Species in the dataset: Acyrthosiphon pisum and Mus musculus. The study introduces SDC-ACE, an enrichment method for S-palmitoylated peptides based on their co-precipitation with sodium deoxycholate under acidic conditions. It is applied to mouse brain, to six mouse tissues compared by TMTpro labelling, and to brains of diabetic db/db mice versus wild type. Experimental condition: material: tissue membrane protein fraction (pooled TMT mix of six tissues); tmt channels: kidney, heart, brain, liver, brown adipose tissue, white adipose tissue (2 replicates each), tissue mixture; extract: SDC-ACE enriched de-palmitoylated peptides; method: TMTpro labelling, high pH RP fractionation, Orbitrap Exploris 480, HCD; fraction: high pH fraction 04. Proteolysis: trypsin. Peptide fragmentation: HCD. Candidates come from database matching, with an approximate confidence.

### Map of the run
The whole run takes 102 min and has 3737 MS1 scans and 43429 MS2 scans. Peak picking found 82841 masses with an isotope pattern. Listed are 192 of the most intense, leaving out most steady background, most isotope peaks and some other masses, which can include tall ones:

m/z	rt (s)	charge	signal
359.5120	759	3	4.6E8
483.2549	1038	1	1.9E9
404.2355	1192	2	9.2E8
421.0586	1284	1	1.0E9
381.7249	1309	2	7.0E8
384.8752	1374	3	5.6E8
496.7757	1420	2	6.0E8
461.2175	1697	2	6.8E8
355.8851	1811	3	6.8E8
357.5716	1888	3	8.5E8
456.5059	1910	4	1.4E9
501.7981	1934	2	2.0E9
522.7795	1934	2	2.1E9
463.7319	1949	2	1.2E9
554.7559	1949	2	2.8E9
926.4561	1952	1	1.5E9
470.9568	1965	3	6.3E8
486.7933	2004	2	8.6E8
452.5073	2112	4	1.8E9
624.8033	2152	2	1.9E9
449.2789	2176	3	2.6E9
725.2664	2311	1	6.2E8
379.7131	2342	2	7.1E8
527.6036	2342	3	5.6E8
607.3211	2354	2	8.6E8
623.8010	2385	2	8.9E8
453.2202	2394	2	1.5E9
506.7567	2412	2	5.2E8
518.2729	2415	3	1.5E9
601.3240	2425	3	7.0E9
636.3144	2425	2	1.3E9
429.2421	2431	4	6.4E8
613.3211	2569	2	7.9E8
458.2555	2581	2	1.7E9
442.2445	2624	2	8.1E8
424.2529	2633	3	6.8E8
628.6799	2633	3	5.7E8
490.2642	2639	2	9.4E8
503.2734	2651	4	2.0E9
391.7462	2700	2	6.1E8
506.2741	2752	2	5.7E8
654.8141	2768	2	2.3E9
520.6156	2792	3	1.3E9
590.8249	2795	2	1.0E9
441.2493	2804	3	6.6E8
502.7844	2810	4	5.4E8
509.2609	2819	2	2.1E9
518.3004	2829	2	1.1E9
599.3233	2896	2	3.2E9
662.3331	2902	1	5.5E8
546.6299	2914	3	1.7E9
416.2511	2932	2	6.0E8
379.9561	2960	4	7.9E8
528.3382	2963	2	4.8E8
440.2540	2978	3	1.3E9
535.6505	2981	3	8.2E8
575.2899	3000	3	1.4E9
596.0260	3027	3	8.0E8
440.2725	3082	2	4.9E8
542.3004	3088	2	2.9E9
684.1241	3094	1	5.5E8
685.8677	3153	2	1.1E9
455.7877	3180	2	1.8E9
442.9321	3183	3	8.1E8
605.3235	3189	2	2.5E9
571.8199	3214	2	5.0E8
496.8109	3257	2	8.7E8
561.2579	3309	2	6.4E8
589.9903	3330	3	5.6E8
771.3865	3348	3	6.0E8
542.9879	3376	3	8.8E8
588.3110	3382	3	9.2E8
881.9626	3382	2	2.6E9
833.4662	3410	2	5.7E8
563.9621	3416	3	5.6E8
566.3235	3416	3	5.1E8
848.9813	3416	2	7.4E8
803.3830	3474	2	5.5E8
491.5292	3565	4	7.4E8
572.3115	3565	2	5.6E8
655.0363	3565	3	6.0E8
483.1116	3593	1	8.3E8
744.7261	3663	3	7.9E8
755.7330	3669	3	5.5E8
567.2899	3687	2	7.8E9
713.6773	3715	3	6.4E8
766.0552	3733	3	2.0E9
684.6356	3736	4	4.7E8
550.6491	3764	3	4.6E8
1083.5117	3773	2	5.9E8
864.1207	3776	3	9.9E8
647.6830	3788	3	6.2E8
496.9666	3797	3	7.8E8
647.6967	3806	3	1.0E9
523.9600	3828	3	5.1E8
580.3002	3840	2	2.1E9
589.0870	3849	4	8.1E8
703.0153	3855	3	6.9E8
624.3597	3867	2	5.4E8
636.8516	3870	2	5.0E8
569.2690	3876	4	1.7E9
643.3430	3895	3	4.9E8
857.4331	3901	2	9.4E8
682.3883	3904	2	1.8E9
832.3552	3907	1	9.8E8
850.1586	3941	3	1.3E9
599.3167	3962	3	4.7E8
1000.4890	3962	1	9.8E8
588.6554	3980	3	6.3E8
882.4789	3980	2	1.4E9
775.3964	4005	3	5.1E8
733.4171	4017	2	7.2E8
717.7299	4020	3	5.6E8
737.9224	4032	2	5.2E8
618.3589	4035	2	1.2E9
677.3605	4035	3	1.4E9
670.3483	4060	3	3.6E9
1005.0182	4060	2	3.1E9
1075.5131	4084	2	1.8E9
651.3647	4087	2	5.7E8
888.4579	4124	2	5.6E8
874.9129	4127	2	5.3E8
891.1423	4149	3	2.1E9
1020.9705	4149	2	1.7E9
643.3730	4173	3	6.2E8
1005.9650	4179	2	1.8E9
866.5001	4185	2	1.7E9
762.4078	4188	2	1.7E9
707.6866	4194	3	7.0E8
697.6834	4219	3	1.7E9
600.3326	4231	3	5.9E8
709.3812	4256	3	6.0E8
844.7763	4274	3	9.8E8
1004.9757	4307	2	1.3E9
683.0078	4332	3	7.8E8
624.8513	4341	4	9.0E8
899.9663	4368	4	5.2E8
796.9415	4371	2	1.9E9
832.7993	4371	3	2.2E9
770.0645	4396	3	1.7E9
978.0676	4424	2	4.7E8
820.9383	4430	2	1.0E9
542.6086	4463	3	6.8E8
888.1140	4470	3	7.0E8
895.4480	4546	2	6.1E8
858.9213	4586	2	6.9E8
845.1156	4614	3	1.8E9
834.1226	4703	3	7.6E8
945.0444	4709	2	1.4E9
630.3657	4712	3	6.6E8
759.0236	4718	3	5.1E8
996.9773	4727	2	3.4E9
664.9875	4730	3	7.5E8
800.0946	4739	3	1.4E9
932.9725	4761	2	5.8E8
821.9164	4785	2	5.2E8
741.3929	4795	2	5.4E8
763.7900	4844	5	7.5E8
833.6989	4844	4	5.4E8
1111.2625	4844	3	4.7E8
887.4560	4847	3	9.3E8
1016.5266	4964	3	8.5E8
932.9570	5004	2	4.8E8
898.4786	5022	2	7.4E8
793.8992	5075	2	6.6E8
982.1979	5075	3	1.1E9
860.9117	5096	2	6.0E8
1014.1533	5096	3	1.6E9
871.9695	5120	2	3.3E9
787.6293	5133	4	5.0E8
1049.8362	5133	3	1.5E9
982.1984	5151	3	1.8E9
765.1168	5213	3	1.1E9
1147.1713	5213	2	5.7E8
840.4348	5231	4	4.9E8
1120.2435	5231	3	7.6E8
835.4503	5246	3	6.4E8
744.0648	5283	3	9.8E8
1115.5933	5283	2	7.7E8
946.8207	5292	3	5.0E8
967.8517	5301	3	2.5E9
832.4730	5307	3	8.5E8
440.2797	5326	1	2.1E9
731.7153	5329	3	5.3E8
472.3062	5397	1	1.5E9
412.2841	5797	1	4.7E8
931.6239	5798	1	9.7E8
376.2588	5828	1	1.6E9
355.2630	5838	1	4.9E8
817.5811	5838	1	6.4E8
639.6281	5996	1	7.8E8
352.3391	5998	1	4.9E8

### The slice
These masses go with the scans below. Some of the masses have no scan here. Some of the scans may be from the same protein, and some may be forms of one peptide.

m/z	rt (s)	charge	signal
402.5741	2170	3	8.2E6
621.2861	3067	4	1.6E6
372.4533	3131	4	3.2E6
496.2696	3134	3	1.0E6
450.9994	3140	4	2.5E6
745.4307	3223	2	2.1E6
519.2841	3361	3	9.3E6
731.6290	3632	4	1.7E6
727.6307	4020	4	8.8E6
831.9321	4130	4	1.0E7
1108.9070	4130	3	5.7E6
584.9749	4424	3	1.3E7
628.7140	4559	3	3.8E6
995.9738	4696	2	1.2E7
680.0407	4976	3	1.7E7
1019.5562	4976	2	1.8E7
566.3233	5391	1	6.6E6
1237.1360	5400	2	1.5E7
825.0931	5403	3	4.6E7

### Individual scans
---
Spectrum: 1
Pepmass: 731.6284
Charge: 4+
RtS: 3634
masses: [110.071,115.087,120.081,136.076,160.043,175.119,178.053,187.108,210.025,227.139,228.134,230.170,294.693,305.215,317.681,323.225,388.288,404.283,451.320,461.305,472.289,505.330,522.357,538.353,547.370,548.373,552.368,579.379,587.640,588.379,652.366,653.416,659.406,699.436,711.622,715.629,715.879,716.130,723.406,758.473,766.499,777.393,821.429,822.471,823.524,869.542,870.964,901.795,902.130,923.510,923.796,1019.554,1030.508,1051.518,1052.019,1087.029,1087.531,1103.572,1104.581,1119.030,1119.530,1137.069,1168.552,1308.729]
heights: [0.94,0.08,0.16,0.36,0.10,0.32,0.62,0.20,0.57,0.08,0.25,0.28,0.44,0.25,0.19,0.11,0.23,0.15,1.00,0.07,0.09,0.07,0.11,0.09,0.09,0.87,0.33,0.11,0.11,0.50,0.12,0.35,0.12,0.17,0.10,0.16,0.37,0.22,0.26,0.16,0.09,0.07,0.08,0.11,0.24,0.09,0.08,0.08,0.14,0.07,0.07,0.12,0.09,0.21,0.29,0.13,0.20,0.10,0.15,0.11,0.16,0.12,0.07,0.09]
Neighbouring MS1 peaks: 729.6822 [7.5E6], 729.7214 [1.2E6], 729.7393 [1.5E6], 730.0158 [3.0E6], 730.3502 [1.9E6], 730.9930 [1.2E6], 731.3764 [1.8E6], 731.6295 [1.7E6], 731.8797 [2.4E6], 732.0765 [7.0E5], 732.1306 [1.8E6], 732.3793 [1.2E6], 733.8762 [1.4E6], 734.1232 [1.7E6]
Candidate peptides:
1. (tmtpro)-VTM(ox)AVPEDLREAC(cam)SNENVHK(tmtpro) | 0.90
From: RNA-binding protein FXR2 (Fxr2, Q9WVR4)
Peaks accounted for:
451.320 → y1+
110.071 → H immonium
588.379 → y2+
294.693 → y2++
715.879 → parent-CH4SO++++ 13C
1052.019 → y15++ 13C
723.406 → b4+
305.215 → tag ion
716.130 → parent-CH4SO++++ 13C2
1051.518 → y15++
758.473 → b5-CH4SO+
1119.530 → b17++ 13C
715.629 → parent-CH4SO++++
404.283 → b1+
652.366 → b3+
659.406 → b4-CH4SO+
587.640 → y12+++
822.471 → b5+
1119.030 → b17++
505.330 → b2+

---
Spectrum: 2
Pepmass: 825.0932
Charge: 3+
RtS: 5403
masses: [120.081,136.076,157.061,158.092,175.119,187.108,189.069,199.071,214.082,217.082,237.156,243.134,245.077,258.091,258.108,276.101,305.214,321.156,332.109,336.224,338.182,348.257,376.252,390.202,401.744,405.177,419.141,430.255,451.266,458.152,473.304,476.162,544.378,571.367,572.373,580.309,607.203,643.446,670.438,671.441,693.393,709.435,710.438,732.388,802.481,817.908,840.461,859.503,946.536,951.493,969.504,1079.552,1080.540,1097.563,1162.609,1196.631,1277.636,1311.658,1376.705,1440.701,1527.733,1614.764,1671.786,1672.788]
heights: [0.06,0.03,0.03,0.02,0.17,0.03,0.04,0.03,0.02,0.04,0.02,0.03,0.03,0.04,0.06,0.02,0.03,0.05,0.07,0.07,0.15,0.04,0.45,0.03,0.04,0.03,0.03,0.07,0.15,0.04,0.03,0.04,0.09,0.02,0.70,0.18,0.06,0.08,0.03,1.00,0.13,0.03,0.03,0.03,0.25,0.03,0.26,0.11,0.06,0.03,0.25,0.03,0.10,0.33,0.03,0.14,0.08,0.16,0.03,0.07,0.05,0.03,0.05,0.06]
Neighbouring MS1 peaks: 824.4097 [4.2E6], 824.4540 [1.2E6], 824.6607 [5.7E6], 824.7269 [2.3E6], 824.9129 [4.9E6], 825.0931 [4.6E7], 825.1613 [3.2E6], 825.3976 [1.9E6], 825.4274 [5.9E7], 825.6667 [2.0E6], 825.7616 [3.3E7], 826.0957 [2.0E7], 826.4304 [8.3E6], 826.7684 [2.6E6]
Candidate peptides:
1. (tmtpro)-APVVMGSSEDVQEFLEIYR | 0.99
From: Fructose-1,6-bisphosphatase 1 (Fbp1, Q9QXD6)
Peaks accounted for:
671.441 → b4+
572.373 → b3+
376.252 → b1+
1097.563 → y8+
840.461 → y6+
969.504 → y7+
802.481 → b5+
580.309 → y4+
175.119 → y1+
1311.658 → y10+
338.182 → y2+
451.266 → y3+
1196.631 → y9+
693.393 → y5+
859.503 → b6+
1080.540 → y8-NH3+
544.378 → a3+
1277.636 → b10+
643.446 → a4+
332.109 → int SED
1440.701 → y11+
946.536 → b7+
258.108 → int QE
1672.788 → y14+ 13C
120.081 → F immonium
1671.786 → y14+
1527.733 → y12+
321.156 → y2-NH3+
348.257 → a1+
258.091 → int MGS-H2O
189.069 → int MG
217.082 → int SE
1079.552 → y8-H2O+
1376.705 → b11+
136.076 → Y immonium
419.141 → int SSED
473.304 → b2+
951.493 → y7-H2O+
243.134 → int LE
390.202 → int EFL
1162.609 → b9+
199.071 → int SE-H2O
1614.764 → y13+
245.077 → int ED
305.214 → tag ion
405.177 → int QEF
276.101 → int MGS
158.092 → y1-NH3+

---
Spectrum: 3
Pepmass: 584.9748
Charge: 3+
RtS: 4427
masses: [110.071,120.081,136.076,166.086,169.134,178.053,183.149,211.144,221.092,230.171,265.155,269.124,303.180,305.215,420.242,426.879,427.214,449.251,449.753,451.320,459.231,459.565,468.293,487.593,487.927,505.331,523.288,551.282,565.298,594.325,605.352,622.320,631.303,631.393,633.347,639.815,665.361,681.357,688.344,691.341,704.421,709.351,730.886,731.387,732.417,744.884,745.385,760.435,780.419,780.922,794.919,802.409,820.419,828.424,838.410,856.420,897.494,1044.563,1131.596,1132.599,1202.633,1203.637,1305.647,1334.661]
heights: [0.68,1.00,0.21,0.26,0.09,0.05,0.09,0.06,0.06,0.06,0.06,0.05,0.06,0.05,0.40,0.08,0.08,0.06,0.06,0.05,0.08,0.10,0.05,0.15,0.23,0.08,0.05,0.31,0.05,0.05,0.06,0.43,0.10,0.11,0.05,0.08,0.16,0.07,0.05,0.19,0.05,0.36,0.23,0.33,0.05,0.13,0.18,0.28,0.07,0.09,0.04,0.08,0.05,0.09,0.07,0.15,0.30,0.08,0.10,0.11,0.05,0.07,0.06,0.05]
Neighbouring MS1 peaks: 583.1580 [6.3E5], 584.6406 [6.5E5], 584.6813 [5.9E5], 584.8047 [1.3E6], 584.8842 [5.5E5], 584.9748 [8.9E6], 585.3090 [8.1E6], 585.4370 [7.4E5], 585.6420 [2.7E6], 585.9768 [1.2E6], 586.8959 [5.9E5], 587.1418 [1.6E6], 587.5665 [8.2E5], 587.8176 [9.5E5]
Candidate peptides:
1. (tmtpro)-DMASFHERPIVF | 0.99
From: NADP-dependent malic enzyme, mitochondrial (Me3, Q8BMF3)
Peaks accounted for:
120.081 → F immonium
110.071 → H immonium
622.320 → b3+
420.242 → b1+
709.351 → b4+
551.282 → b2+
897.494 → y7+
760.435 → y6+
166.086 → y1+
691.341 → b4-H2O+
745.385 → b10++ 13C
856.420 → b5+
744.884 → b10++
1132.599 → y9+ 13C
631.393 → y5+
1131.596 → y9+
631.303 → b8-NH3++
828.424 → a5+
183.149 → int PI-CO
1044.563 → y8+
639.815 → b8++
1203.637 → y10+ 13C
838.410 → b5-H2O+
681.357 → a4+
449.753 → y7++ 13C
265.155 → y2+
449.251 → y7++
211.144 → int PI
688.344 → b9++
594.325 → a3+
1202.633 → y10+
523.288 → a2+
305.215 → tag ion

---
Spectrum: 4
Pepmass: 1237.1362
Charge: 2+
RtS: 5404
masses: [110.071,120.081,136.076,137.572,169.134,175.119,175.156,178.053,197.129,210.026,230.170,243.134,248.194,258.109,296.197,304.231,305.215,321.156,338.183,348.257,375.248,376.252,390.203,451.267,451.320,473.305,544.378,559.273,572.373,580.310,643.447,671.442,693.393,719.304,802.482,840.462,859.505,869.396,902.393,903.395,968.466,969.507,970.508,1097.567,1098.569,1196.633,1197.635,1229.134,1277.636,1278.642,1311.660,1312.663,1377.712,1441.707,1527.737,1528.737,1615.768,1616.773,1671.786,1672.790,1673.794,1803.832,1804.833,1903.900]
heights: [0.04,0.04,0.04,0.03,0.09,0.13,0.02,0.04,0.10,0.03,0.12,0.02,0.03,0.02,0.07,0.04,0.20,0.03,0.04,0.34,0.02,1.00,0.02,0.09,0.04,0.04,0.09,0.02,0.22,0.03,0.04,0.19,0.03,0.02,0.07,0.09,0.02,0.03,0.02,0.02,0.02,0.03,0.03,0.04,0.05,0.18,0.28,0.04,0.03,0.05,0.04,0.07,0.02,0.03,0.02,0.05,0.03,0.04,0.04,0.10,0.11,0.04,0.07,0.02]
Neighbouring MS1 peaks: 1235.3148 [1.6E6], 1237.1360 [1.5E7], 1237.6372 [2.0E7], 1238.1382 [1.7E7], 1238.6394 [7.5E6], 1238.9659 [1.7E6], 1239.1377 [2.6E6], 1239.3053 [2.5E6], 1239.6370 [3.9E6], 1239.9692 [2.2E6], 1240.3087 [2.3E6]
Same neutral mass as scan 2, at another charge and at about the same time. The peaks in common include that scan's y5+, y6+, y7+, y8+, y9+, y10+, y12+ and y14+.
Candidate peptides:
1. (tmtpro)-APVVMGSSEDVQEFLEIYR | 0.99
From: Fructose-1,6-bisphosphatase 1 (Fbp1, Q9QXD6)
Peaks accounted for:
376.252 → b1+
348.257 → a1+
572.373 → b3+
305.215 → tag ion
671.442 → b4+
1196.633 → y9+
175.119 → y1+
197.129 → int PV
544.378 → a3+
840.462 → y6+
451.267 → y3+
169.134 → int PV-CO
802.482 → b5+
296.197 → int PVV
1278.642 → b10+ 13C
473.305 → b2+
120.081 → F immonium
643.447 → a4+
1311.660 → y10+
1616.773 → b13-NH3+
338.183 → y2+
1097.567 → y8+
1671.786 → y14+
136.076 → Y immonium
1277.636 → b10+
970.508 → y7+ 13C
693.393 → y5+
969.507 → y7+
580.310 → y4+
321.156 → y2-NH3+
859.505 → b6+
1527.737 → y12+
258.109 → int QE
390.203 → int EFL
243.134 → int LE

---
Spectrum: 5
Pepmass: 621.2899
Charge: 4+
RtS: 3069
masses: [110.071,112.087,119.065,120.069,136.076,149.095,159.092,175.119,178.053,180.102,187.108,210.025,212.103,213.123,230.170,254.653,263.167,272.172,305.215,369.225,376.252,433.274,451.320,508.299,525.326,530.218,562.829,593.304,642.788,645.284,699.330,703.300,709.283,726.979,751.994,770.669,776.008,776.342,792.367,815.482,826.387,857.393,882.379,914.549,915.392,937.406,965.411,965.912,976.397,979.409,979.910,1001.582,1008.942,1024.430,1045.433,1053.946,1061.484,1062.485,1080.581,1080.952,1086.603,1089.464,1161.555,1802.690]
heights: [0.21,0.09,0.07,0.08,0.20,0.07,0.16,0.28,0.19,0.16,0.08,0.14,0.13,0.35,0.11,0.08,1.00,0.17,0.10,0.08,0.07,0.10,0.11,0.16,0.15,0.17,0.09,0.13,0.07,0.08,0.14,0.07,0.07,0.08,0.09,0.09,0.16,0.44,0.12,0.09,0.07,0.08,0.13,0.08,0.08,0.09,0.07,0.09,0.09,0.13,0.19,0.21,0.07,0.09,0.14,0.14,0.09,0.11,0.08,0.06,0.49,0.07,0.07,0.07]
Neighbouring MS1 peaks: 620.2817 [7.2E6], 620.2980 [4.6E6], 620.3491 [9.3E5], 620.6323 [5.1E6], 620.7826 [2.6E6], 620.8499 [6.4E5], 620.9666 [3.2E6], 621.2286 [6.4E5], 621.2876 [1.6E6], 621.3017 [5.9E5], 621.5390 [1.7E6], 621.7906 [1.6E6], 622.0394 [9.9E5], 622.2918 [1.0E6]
Candidate peptides:
1. (tmtpro)-AGC(cam)C(cam)EWLRC(cam)C(cam)GGGEPRPR | 0.90
From: Probable phospholipid-transporting ATPase IIA (Atp9a, O70228)
Peaks accounted for:
263.167 → y4++
175.119 → y1+
979.910 → b14++ 13C
272.172 → y2+
159.092 → W immonium
508.299 → y4-NH3+
525.326 → y4+
1053.946 → y17++
699.330 → y12-NH3++
1045.433 → y17-NH3++
593.304 → b3+
979.409 → b14++
882.379 → b5+
792.367 → y13-NH3++
433.274 → b2+
305.215 → tag ion
112.087 → R-NH3 immonium
254.653 → y4-NH3++
376.252 → b1+
642.788 → y11-NH3++

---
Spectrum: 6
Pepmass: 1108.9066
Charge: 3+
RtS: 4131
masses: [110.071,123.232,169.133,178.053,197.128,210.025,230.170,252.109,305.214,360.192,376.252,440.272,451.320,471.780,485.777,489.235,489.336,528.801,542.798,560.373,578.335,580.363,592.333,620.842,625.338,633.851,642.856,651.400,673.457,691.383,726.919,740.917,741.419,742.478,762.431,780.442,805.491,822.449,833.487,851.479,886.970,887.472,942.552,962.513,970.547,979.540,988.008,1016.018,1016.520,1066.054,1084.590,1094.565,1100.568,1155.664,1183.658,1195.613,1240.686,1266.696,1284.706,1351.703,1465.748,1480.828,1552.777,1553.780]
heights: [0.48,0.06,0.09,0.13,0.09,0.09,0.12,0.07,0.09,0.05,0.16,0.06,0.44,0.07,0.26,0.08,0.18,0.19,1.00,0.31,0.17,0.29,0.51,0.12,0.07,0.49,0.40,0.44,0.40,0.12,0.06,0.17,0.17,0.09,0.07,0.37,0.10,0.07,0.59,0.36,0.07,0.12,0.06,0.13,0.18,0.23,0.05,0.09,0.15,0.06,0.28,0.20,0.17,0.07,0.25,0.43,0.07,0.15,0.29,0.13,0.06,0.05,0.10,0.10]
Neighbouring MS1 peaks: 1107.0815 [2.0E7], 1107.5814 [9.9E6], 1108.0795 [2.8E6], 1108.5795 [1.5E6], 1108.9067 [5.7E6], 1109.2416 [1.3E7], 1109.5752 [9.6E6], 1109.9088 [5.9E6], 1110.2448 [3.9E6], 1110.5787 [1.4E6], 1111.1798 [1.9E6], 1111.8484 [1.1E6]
Candidate peptides:
1. (tmtpro)-AIALC(cam)HNVTPVYESNGVTDQAEAEK(tmtpro) | 0.99
From: Probable phospholipid-transporting ATPase IIA (Atp9a, O70228)
Peaks accounted for:
542.798 → b7++
833.487 → b5+
592.333 → b8++
633.851 → b9-H2O++
110.071 → H immonium
651.400 → y3+
451.320 → y1+
1195.613 → y8+
642.856 → b9++
673.457 → b4+
780.442 → y4+
851.479 → y5+
560.373 → b3+
1284.706 → b9+
580.363 → y2+
1084.590 → b7+
485.777 → b6++
1183.658 → b8+
979.540 → y6+
1094.565 → y7+
489.336 → b2+
970.547 → b6+
741.419 → b11++ 13C
740.917 → b11++
376.252 → b1+
1266.696 → b9-H2O+
1016.520 → b16++ 13C
962.513 → y6-NH3+
1351.703 → y10+
691.383 → b10++
887.472 → b13++ 13C
1553.780 → y12+ 13C
805.491 → a5+
1552.777 → y12+
305.214 → tag ion
1016.018 → b16++
197.128 → int PV
169.133 → int PV-CO
489.235 → int PVYE
822.449 → b12++
1155.664 → a8+
886.970 → b13++
252.109 → int HN
762.431 → y4-H2O+
942.552 → a6+
1465.748 → y11+
360.192 → int PVY
1480.828 → b11+

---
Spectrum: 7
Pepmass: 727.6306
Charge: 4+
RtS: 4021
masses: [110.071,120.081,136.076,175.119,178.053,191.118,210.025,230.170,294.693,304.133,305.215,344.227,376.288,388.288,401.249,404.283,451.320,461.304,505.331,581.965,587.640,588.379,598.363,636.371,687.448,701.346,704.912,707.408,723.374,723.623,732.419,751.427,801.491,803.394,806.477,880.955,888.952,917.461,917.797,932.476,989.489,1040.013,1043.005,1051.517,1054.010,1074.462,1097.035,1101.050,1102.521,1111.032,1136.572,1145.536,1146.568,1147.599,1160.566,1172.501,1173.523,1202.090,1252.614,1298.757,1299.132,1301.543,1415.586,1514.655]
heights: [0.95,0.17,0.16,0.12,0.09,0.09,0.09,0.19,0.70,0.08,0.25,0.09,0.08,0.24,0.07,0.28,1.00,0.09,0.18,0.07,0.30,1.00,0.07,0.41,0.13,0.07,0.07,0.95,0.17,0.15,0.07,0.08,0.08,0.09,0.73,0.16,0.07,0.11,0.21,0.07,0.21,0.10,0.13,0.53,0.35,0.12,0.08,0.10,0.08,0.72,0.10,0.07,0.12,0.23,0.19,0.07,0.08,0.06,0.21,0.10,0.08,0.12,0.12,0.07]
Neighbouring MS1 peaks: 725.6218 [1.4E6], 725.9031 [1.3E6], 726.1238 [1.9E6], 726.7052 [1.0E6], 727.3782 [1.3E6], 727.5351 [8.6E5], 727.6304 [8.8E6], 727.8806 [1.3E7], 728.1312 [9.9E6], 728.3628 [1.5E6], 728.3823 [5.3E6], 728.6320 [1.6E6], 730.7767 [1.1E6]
Relative to scan 1, this peptide measures about 15.99 Da lighter. Recurring here: scan 1's b1+, b2+, y1+, y2+, y2++, y12+++ and y15++. Shifted by that mass, divided by the ion's charge: that scan's b3+ to 636.371, b4+ to 707.408, b5+ to 806.477, b17++ to 1111.032.
Candidate peptides:
1. (tmtpro)-VTMAVPEDLREAC(cam)SNENVHK(tmtpro) | 0.99
From: RNA-binding protein FXR2 (Fxr2, Q9WVR4)
Peaks accounted for:
451.320 → y1+
588.379 → y2+
707.408 → b4+
110.071 → H immonium
806.477 → b5+
1111.032 → b17++
294.693 → y2++
1051.517 → y15++
636.371 → b3+
1054.010 → b16++
587.640 → y12+++
404.283 → b1+
305.215 → tag ion
1147.599 → b8+
989.489 → b15++
1252.614 → y19++
1160.566 → b18++
505.331 → b2+
723.374 → parent-NH3++++
880.955 → y12++
723.623 → parent-NH3++++ 13C
687.448 → y3+
1043.005 → y15-NH3++
1101.050 → y16++
1136.572 → y17++
344.227 → y3++
376.288 → a1+
304.133 → int TMA
801.491 → y4+
1102.521 → b17-NH3++
888.952 → b13++
401.249 → y4++
932.476 → b14++
701.346 → y15+++
1202.090 → y18++

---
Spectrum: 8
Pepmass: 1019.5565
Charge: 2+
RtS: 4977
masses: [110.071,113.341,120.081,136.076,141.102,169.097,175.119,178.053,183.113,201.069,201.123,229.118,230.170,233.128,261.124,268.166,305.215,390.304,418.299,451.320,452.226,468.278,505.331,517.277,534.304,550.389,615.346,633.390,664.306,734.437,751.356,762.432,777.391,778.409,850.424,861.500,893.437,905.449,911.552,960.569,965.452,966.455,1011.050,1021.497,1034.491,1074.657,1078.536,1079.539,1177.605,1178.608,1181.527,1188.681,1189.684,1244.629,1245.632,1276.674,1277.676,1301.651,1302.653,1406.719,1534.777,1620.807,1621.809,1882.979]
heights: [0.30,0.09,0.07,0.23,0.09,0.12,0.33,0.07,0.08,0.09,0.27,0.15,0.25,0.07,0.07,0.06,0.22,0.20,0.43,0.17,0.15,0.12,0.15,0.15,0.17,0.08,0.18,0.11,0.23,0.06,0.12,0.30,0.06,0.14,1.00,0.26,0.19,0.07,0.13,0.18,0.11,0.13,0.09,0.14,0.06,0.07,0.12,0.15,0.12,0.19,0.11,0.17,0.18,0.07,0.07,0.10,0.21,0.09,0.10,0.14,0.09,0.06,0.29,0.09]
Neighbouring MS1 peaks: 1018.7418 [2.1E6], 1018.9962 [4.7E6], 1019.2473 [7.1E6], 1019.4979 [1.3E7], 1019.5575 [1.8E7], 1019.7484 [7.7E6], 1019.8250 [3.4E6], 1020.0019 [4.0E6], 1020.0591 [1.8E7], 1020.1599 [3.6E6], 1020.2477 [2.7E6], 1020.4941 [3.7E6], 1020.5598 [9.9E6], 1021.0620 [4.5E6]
Candidate peptides:
1. (tmtpro)-LSQEVVLDVGC(cam)PYVR | 0.99
From: Alpha-mannosidase 2C1 (Man2c1, Q91W89)
Peaks accounted for:
850.424 → y7+
418.299 → b1+
175.119 → y1+
762.432 → b4+
201.123 → int EV-CO
861.500 → b5+
136.076 → Y immonium
305.215 → tag ion
390.304 → a1+
960.569 → b6+
1189.684 → b8+ 13C
1188.681 → b8+
534.304 → y4+
517.277 → y4-NH3+
229.118 → int EV
505.331 → b2+
1079.539 → y9+ 13C
966.455 → y8+ 13C
751.356 → y6+
1078.536 → y9+
1177.605 → y10+
965.452 → y8+
633.390 → b3+
1276.674 → y11+
261.124 → int PY
233.128 → int PY-CO
734.437 → a4+
1620.807 → y14+

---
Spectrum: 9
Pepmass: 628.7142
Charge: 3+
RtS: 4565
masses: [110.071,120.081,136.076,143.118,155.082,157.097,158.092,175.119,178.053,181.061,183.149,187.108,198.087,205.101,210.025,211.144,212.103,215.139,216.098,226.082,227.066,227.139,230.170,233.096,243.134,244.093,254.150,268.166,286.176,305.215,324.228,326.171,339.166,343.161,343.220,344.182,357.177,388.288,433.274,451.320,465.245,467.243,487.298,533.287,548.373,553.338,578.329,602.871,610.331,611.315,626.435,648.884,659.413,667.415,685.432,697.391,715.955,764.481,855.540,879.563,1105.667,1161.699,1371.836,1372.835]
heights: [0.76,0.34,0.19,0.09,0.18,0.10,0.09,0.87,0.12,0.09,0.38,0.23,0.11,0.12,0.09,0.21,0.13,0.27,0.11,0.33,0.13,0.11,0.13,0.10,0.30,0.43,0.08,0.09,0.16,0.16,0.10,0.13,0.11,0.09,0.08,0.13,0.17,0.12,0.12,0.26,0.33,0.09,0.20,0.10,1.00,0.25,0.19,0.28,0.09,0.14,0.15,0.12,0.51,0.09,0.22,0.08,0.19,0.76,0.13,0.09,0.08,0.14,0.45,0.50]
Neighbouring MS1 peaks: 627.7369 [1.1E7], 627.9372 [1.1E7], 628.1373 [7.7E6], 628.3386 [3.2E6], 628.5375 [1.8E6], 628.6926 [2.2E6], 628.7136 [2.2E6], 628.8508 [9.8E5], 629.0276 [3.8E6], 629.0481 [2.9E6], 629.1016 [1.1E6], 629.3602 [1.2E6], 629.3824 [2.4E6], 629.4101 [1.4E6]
Candidate peptides:
1. QDLPILVAK(tmtpro)DNVVR | 0.99
From: Neurocan core protein (Ncan, P55066)
Peaks accounted for:
175.119 → y1+
764.481 → y11++
659.413 → y9++
244.093 → b2+
226.082 → b2-H2O+
602.871 → y8++
553.338 → y7++
487.298 → y4+
715.955 → y10++
357.177 → b3+
305.215 → tag ion
227.066 → b2-NH3+
326.171 → int DLP
339.166 → b3-H2O+
216.098 → a2+
324.228 → int LPI
158.092 → y1-NH3+
1105.667 → y7+

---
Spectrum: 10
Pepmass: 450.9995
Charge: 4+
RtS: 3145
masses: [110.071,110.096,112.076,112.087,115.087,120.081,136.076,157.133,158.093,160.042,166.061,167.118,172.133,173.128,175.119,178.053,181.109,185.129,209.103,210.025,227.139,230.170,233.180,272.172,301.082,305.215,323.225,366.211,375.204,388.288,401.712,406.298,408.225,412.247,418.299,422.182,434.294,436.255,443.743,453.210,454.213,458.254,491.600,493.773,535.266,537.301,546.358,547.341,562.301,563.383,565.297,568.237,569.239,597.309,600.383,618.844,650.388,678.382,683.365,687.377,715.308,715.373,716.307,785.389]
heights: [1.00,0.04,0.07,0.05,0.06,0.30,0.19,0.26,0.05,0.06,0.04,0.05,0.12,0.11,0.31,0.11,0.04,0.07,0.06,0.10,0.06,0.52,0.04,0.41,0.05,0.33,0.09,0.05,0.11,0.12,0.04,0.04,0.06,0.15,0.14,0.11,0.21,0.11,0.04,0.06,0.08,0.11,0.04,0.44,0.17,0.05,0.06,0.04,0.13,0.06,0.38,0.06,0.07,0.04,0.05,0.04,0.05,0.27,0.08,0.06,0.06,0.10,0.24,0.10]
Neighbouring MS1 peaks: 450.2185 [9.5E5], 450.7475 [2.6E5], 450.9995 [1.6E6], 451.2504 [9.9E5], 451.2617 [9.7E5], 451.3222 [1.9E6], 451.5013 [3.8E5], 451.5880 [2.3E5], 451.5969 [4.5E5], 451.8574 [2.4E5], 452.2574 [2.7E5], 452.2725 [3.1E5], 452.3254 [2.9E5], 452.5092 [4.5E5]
Candidate peptides:
1. (tmtpro)-MELHALSTGREPR | 0.99
From: Proteasome subunit beta type-10 (Psmb10, O35955)
Peaks accounted for:
110.071 → H immonium
493.773 → y9++
272.172 → y2+
565.297 → b2+
305.215 → tag ion
175.119 → y1+
678.382 → b3+
157.133 → int AL-CO
562.301 → y10++
436.255 → b1+
458.254 → y8++
375.204 → y10+++
785.389 → y7-NH3+
683.365 → y12++
185.129 → int AL
408.225 → b4++
209.103 → int HA
537.301 → a2+
112.087 → R-NH3 immonium
650.388 → a3+
158.093 → y1-NH3+
618.844 → y11++
181.109 → int HA-CO
443.743 → b5++
401.712 → y7++
597.309 → y5-NH3+

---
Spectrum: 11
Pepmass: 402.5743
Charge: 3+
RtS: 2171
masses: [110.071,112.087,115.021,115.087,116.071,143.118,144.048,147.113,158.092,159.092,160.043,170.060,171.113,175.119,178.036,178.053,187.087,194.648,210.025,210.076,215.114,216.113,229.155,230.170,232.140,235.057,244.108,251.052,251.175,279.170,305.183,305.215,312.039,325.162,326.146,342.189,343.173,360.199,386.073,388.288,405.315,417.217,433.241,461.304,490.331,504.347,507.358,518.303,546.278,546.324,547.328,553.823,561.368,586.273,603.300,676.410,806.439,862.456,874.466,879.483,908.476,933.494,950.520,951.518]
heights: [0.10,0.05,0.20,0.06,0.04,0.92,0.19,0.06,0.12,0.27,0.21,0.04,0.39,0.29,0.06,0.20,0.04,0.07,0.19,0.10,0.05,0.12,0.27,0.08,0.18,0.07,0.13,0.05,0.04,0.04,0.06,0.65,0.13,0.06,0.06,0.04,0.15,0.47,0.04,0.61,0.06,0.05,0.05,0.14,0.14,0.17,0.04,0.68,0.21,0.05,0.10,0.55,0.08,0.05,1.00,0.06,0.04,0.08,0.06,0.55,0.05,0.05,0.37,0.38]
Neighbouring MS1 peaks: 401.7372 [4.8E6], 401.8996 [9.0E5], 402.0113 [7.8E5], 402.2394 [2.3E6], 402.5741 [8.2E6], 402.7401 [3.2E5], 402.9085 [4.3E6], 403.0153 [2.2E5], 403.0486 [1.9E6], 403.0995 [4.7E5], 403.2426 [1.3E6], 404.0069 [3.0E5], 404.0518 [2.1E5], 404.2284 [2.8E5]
Candidate peptides:
1. VAK(tmtpro)GWQGR | 0.99
From: Neurocan core protein (Ncan, P55066)
Peaks accounted for:
603.300 → y5+
143.118 → a2+
518.303 → y6++
305.215 → tag ion
553.823 → y7++
360.199 → y3+
171.113 → b2+
175.119 → y1+
159.092 → W immonium
546.278 → y4+
232.140 → y2+
504.347 → int AK(tmtpro)
343.173 → y3-NH3+
490.331 → int K(tmtpro)G
244.108 → int GW
216.113 → int GW-CO
158.092 → y1-NH3+
561.368 → int AK(tmtpro)G
676.410 → int K(tmtpro)GW
112.087 → R-NH3 immonium
586.273 → y5-NH3+
215.114 → y2-NH3+
342.189 → y3-H2O+

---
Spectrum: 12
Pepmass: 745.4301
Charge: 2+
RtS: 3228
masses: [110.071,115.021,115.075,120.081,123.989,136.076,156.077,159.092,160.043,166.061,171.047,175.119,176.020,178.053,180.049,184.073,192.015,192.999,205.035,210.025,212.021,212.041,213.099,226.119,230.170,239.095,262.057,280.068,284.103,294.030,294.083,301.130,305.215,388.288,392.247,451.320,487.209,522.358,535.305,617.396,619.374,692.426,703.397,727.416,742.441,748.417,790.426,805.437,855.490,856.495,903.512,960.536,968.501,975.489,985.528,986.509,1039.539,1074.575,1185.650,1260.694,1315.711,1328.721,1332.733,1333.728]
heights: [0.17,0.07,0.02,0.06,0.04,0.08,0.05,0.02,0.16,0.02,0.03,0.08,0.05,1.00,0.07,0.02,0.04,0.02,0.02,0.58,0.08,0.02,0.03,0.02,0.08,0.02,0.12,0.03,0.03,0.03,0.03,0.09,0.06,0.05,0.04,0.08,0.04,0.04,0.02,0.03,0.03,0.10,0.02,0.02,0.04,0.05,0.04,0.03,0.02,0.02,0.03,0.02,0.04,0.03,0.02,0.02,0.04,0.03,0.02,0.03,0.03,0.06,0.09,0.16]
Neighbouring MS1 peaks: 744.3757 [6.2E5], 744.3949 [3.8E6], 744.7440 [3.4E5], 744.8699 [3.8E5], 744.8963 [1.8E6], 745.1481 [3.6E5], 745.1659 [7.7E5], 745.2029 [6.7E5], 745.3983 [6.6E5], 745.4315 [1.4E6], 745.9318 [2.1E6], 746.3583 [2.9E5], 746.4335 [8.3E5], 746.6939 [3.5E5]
Candidate peptides:
1. (tmtpro)-SLNEGYAK(tmtpro) | 0.85
From: Fructose-1,6-bisphosphatase 1 (Fbp1, Q9QXD6) (or a close relative)
Peaks accounted for:
136.076 → Y immonium
451.320 → y1+
305.215 → tag ion
748.417 → b4+
968.501 → b6+
522.358 → y2+
742.441 → y4+
392.247 → b1+
1039.539 → b7+
805.437 → b5+
619.374 → b3+
985.528 → y6+

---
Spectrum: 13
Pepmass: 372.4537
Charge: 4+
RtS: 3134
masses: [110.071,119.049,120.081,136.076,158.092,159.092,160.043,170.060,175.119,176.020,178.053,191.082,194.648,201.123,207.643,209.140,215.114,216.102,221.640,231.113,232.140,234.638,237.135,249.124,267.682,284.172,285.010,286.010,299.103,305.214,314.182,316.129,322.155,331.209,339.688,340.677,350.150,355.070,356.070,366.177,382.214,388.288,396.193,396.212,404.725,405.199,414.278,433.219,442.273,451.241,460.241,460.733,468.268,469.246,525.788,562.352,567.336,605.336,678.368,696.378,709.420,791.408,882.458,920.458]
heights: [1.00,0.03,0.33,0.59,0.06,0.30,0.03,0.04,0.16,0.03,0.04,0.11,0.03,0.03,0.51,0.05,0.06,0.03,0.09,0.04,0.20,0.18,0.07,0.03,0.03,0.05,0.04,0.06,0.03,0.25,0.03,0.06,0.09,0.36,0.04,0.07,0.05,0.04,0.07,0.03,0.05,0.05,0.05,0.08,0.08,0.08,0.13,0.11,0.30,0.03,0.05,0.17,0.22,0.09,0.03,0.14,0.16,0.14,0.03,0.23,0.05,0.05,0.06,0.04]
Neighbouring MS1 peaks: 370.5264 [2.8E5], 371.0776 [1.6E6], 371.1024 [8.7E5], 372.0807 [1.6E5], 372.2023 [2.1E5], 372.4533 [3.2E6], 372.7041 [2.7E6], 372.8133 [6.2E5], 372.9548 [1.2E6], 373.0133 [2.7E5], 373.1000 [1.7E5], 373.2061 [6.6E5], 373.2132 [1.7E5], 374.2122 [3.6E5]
Candidate peptides:
1. (tmtpro)-HYWEVHVGR | 0.99
From: Butyrophilin-like protein 9 (Btnl9, Q8BJE2)
Peaks accounted for:
110.071 → H immonium
136.076 → Y immonium
331.209 → y3+
442.273 → b1+
159.092 → W immonium
305.214 → tag ion
696.378 → y6+
468.268 → y4+
232.140 → y2+
234.638 → y4++
460.733 → b4++
567.336 → y5+
175.119 → y1+
605.336 → b2+
414.278 → a1+
433.219 → y7-NH3++
221.640 → b1++
322.155 → int YW-CO
396.212 → b3++
237.135 → int VH
316.129 → int WE
215.114 → y2-NH3+
158.092 → y1-NH3+
882.458 → y7+
284.172 → y5++
350.150 → int YW
209.140 → int VH-CO
920.458 → b4+
339.688 → y6-H2O++
678.368 → y6-H2O+
314.182 → y3-NH3+
451.241 → y4-NH3+
366.177 → int EVH

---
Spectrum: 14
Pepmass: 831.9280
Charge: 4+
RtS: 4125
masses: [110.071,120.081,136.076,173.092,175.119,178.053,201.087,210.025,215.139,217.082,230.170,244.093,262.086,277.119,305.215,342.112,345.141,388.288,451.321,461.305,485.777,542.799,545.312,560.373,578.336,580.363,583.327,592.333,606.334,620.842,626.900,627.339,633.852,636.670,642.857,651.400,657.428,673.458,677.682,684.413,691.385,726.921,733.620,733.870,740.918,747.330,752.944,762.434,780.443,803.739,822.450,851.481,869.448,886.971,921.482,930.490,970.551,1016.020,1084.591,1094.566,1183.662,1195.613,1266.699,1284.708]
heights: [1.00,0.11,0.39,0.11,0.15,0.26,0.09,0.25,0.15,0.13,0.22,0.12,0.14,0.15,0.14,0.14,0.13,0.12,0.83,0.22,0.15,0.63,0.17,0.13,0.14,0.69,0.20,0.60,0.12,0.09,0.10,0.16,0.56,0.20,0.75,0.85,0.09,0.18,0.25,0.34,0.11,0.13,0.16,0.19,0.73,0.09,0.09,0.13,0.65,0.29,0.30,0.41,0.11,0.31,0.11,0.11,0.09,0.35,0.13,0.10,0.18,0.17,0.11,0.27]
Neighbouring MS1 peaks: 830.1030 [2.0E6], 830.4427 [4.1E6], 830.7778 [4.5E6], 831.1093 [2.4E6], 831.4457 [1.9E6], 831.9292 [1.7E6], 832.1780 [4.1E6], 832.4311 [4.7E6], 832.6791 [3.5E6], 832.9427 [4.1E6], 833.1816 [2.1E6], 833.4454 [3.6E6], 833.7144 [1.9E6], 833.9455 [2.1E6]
Same neutral mass as scan 6, in a different charge state and at about the same time. Shared peaks include that scan's b16++, y1+, y2+, y3+, y4+, y5+, y7+ and y8+.
Candidate peptides:
1. (tmtpro)-AIALC(cam)HNVTPVYESNGVTDQAEAEK(tmtpro) | 0.90
From: Probable phospholipid-transporting ATPase IIA (Atp9a, O70228)
Peaks accounted for:
110.071 → H immonium
651.400 → y3+
451.321 → y1+
642.857 → b9++
740.918 → b11++
580.363 → y2+
780.443 → y4+
542.799 → b7++
592.333 → b8++
633.852 → b9-H2O++
851.481 → y5+
136.076 → Y immonium
1016.020 → b16++
886.971 → b13++
822.450 → b12++
1284.708 → b9+
583.327 → b8-H2O++
1183.662 → b8+
673.458 → b4+
1195.613 → y8+
485.777 → b6++
305.215 → tag ion
345.141 → int TDQ
1084.591 → b7+
762.434 → y4-H2O+
217.082 → int ES
560.373 → b3+
244.093 → int DQ
691.385 → b10++
1266.699 → b9-H2O+
173.092 → int AE-CO
921.482 → b14-H2O++
930.490 → b14++
1094.566 → y7+
970.551 → b6+
201.087 → int AE

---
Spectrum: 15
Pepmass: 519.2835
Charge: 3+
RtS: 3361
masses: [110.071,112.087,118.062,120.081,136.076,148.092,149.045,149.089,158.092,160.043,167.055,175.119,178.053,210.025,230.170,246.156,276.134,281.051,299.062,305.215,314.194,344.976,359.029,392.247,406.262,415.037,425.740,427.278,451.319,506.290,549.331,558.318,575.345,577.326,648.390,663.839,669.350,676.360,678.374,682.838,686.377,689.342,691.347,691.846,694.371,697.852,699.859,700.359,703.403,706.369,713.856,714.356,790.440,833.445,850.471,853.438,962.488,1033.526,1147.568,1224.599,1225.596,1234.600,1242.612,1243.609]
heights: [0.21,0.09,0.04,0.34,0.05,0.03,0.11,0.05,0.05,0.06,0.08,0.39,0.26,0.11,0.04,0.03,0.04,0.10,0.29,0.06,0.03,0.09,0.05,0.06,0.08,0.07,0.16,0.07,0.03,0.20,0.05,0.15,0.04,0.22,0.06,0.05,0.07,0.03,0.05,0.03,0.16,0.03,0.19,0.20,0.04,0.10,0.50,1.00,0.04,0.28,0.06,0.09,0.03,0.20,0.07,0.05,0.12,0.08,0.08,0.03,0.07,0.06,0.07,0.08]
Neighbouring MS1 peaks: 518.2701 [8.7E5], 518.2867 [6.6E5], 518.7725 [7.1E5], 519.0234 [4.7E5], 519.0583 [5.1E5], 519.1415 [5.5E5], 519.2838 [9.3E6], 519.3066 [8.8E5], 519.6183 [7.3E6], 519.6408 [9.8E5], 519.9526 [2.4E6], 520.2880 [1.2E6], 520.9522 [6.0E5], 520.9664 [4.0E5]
Candidate peptides:
1. (tmtpro)-SGQEFLVSSAAR | 0.95
From: Adhesion G-protein coupled receptor G4 (Adgrg4, B7ZCC9)
Peaks accounted for:
175.119 → y1+
120.081 → F immonium
706.369 → b4+
577.326 → b3+
833.445 → y8-NH3+
686.377 → y7-NH3+
425.740 → y8++
962.488 → y9-NH3+
112.087 → R-NH3 immonium
1147.568 → y11-NH3+
850.471 → y8+
392.247 → b1+
305.215 → tag ion
549.331 → a3+
678.374 → a4+
853.438 → b5+
158.092 → y1-NH3+
703.403 → y7+
246.156 → y2+
689.342 → b4-NH3+

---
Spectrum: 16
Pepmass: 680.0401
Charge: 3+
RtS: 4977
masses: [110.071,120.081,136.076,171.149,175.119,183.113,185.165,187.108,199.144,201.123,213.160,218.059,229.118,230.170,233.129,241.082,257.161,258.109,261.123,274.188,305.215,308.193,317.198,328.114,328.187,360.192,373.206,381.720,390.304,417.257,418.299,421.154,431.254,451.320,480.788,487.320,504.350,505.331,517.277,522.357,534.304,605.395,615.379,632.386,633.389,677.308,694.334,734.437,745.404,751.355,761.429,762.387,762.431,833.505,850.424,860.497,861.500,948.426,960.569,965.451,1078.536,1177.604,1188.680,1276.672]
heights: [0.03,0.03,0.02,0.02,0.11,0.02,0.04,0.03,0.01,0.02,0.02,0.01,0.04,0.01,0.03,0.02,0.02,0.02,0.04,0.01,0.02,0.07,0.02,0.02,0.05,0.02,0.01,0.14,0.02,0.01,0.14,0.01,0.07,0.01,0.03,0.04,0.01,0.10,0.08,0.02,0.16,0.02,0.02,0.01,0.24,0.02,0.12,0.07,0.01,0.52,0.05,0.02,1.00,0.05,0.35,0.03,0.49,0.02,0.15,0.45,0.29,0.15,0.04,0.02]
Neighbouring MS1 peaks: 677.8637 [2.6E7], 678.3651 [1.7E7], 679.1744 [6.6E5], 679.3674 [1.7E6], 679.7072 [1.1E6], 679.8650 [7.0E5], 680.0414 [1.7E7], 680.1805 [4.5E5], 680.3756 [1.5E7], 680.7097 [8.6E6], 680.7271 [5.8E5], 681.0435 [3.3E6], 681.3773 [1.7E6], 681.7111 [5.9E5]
Same neutral mass as scan 8, at another charge and at about the same time. Recurring here: scan 8's y1+, y4+, y6+, y7+, y8+, y9+, y10+ and y11+.
Candidate peptides:
1. (tmtpro)-LSQEVVLDVGC(cam)PYVR | 0.99
From: Alpha-mannosidase 2C1 (Man2c1, Q91W89)
Peaks accounted for:
762.431 → b4+
751.355 → y6+
861.500 → b5+
965.451 → y8+
850.424 → y7+
1078.536 → y9+
633.389 → b3+
534.304 → y4+
960.569 → b6+
1177.604 → y10+
418.299 → b1+
694.334 → y5+
175.119 → y1+
505.331 → b2+
517.277 → y4-NH3+
734.437 → a4+
328.187 → int EVV
833.505 → a5+
261.123 → int PY
229.118 → int EV
487.320 → b2-H2O+
1188.680 → b8+
185.165 → int VL-CO
233.129 → int PY-CO
615.379 → b3-H2O+
305.215 → tag ion
136.076 → Y immonium
201.123 → int EV-CO
213.160 → int VL
360.192 → int PYV
257.161 → y2-NH3+
171.149 → int VV-CO
605.395 → a3+
258.109 → int QE
677.308 → y5-NH3+
1276.672 → y11+
948.426 → y8-NH3+
390.304 → a1+
199.144 → int VV
274.188 → y2+
745.404 → b4-NH3+
421.154 → int C(cam)PY
218.059 → int GC(cam)

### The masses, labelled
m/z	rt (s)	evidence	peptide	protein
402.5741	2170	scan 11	VAK(tmtpro)GWQGR	Ncan
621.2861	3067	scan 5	(tmtpro)-AGC(cam)C(cam)EWLRC(cam)C(cam)GGGEPRPR	Atp9a
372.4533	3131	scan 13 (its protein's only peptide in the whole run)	(tmtpro)-HYWEVHVGR	Btnl9 (rests on one peptide)
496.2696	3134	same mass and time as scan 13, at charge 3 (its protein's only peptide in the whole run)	(tmtpro)-HYWEVHVGR	Btnl9 (rests on one peptide)
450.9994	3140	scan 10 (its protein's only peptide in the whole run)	(tmtpro)-MELHALSTGREPR	Psmb10 (rests on one peptide)
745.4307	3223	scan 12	(tmtpro)-SLNEGYAK(tmtpro)	Fbp1 (or a close relative)
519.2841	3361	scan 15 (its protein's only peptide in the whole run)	(tmtpro)-SGQEFLVSSAAR	Adgrg4 (rests on one peptide)
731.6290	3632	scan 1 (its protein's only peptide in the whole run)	(tmtpro)-VTM(ox)AVPEDLREAC(cam)SNENVHK(tmtpro)	Fxr2 (rests on one peptide)
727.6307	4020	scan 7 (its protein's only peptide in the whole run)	(tmtpro)-VTMAVPEDLREAC(cam)SNENVHK(tmtpro)	Fxr2 (rests on one peptide)
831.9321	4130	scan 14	(tmtpro)-AIALC(cam)HNVTPVYESNGVTDQAEAEK(tmtpro)	Atp9a
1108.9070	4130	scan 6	(tmtpro)-AIALC(cam)HNVTPVYESNGVTDQAEAEK(tmtpro)	Atp9a
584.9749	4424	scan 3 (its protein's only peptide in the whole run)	(tmtpro)-DMASFHERPIVF	Me3 (rests on one peptide)
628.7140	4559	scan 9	QDLPILVAK(tmtpro)DNVVR	Ncan
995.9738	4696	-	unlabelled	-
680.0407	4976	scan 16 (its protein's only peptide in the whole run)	(tmtpro)-LSQEVVLDVGC(cam)PYVR	Man2c1 (rests on one peptide)
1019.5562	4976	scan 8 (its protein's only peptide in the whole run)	(tmtpro)-LSQEVVLDVGC(cam)PYVR	Man2c1 (rests on one peptide)
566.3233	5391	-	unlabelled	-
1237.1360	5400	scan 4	(tmtpro)-APVVMGSSEDVQEFLEIYR	Fbp1
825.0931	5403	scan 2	(tmtpro)-APVVMGSSEDVQEFLEIYR	Fbp1

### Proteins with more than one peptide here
- Scans 2, 4 and 12: 2 peptides of Fructose-1,6-bisphosphatase 1 (Fbp1, Q9QXD6). These scans cover residues 211-218 and 315-333 of its 338 residues. 1 of the peptides could also come from a close relative.
- Scans 5, 6 and 14: 2 peptides of Probable phospholipid-transporting ATPase IIA (Atp9a, O70228). These scans cover residues 22-39 and 462-486 of its 1047 residues.
- Scans 9 and 11: 2 peptides of Neurocan core protein (Ncan, P55066). These scans cover residues 88-109 of its 1268 residues.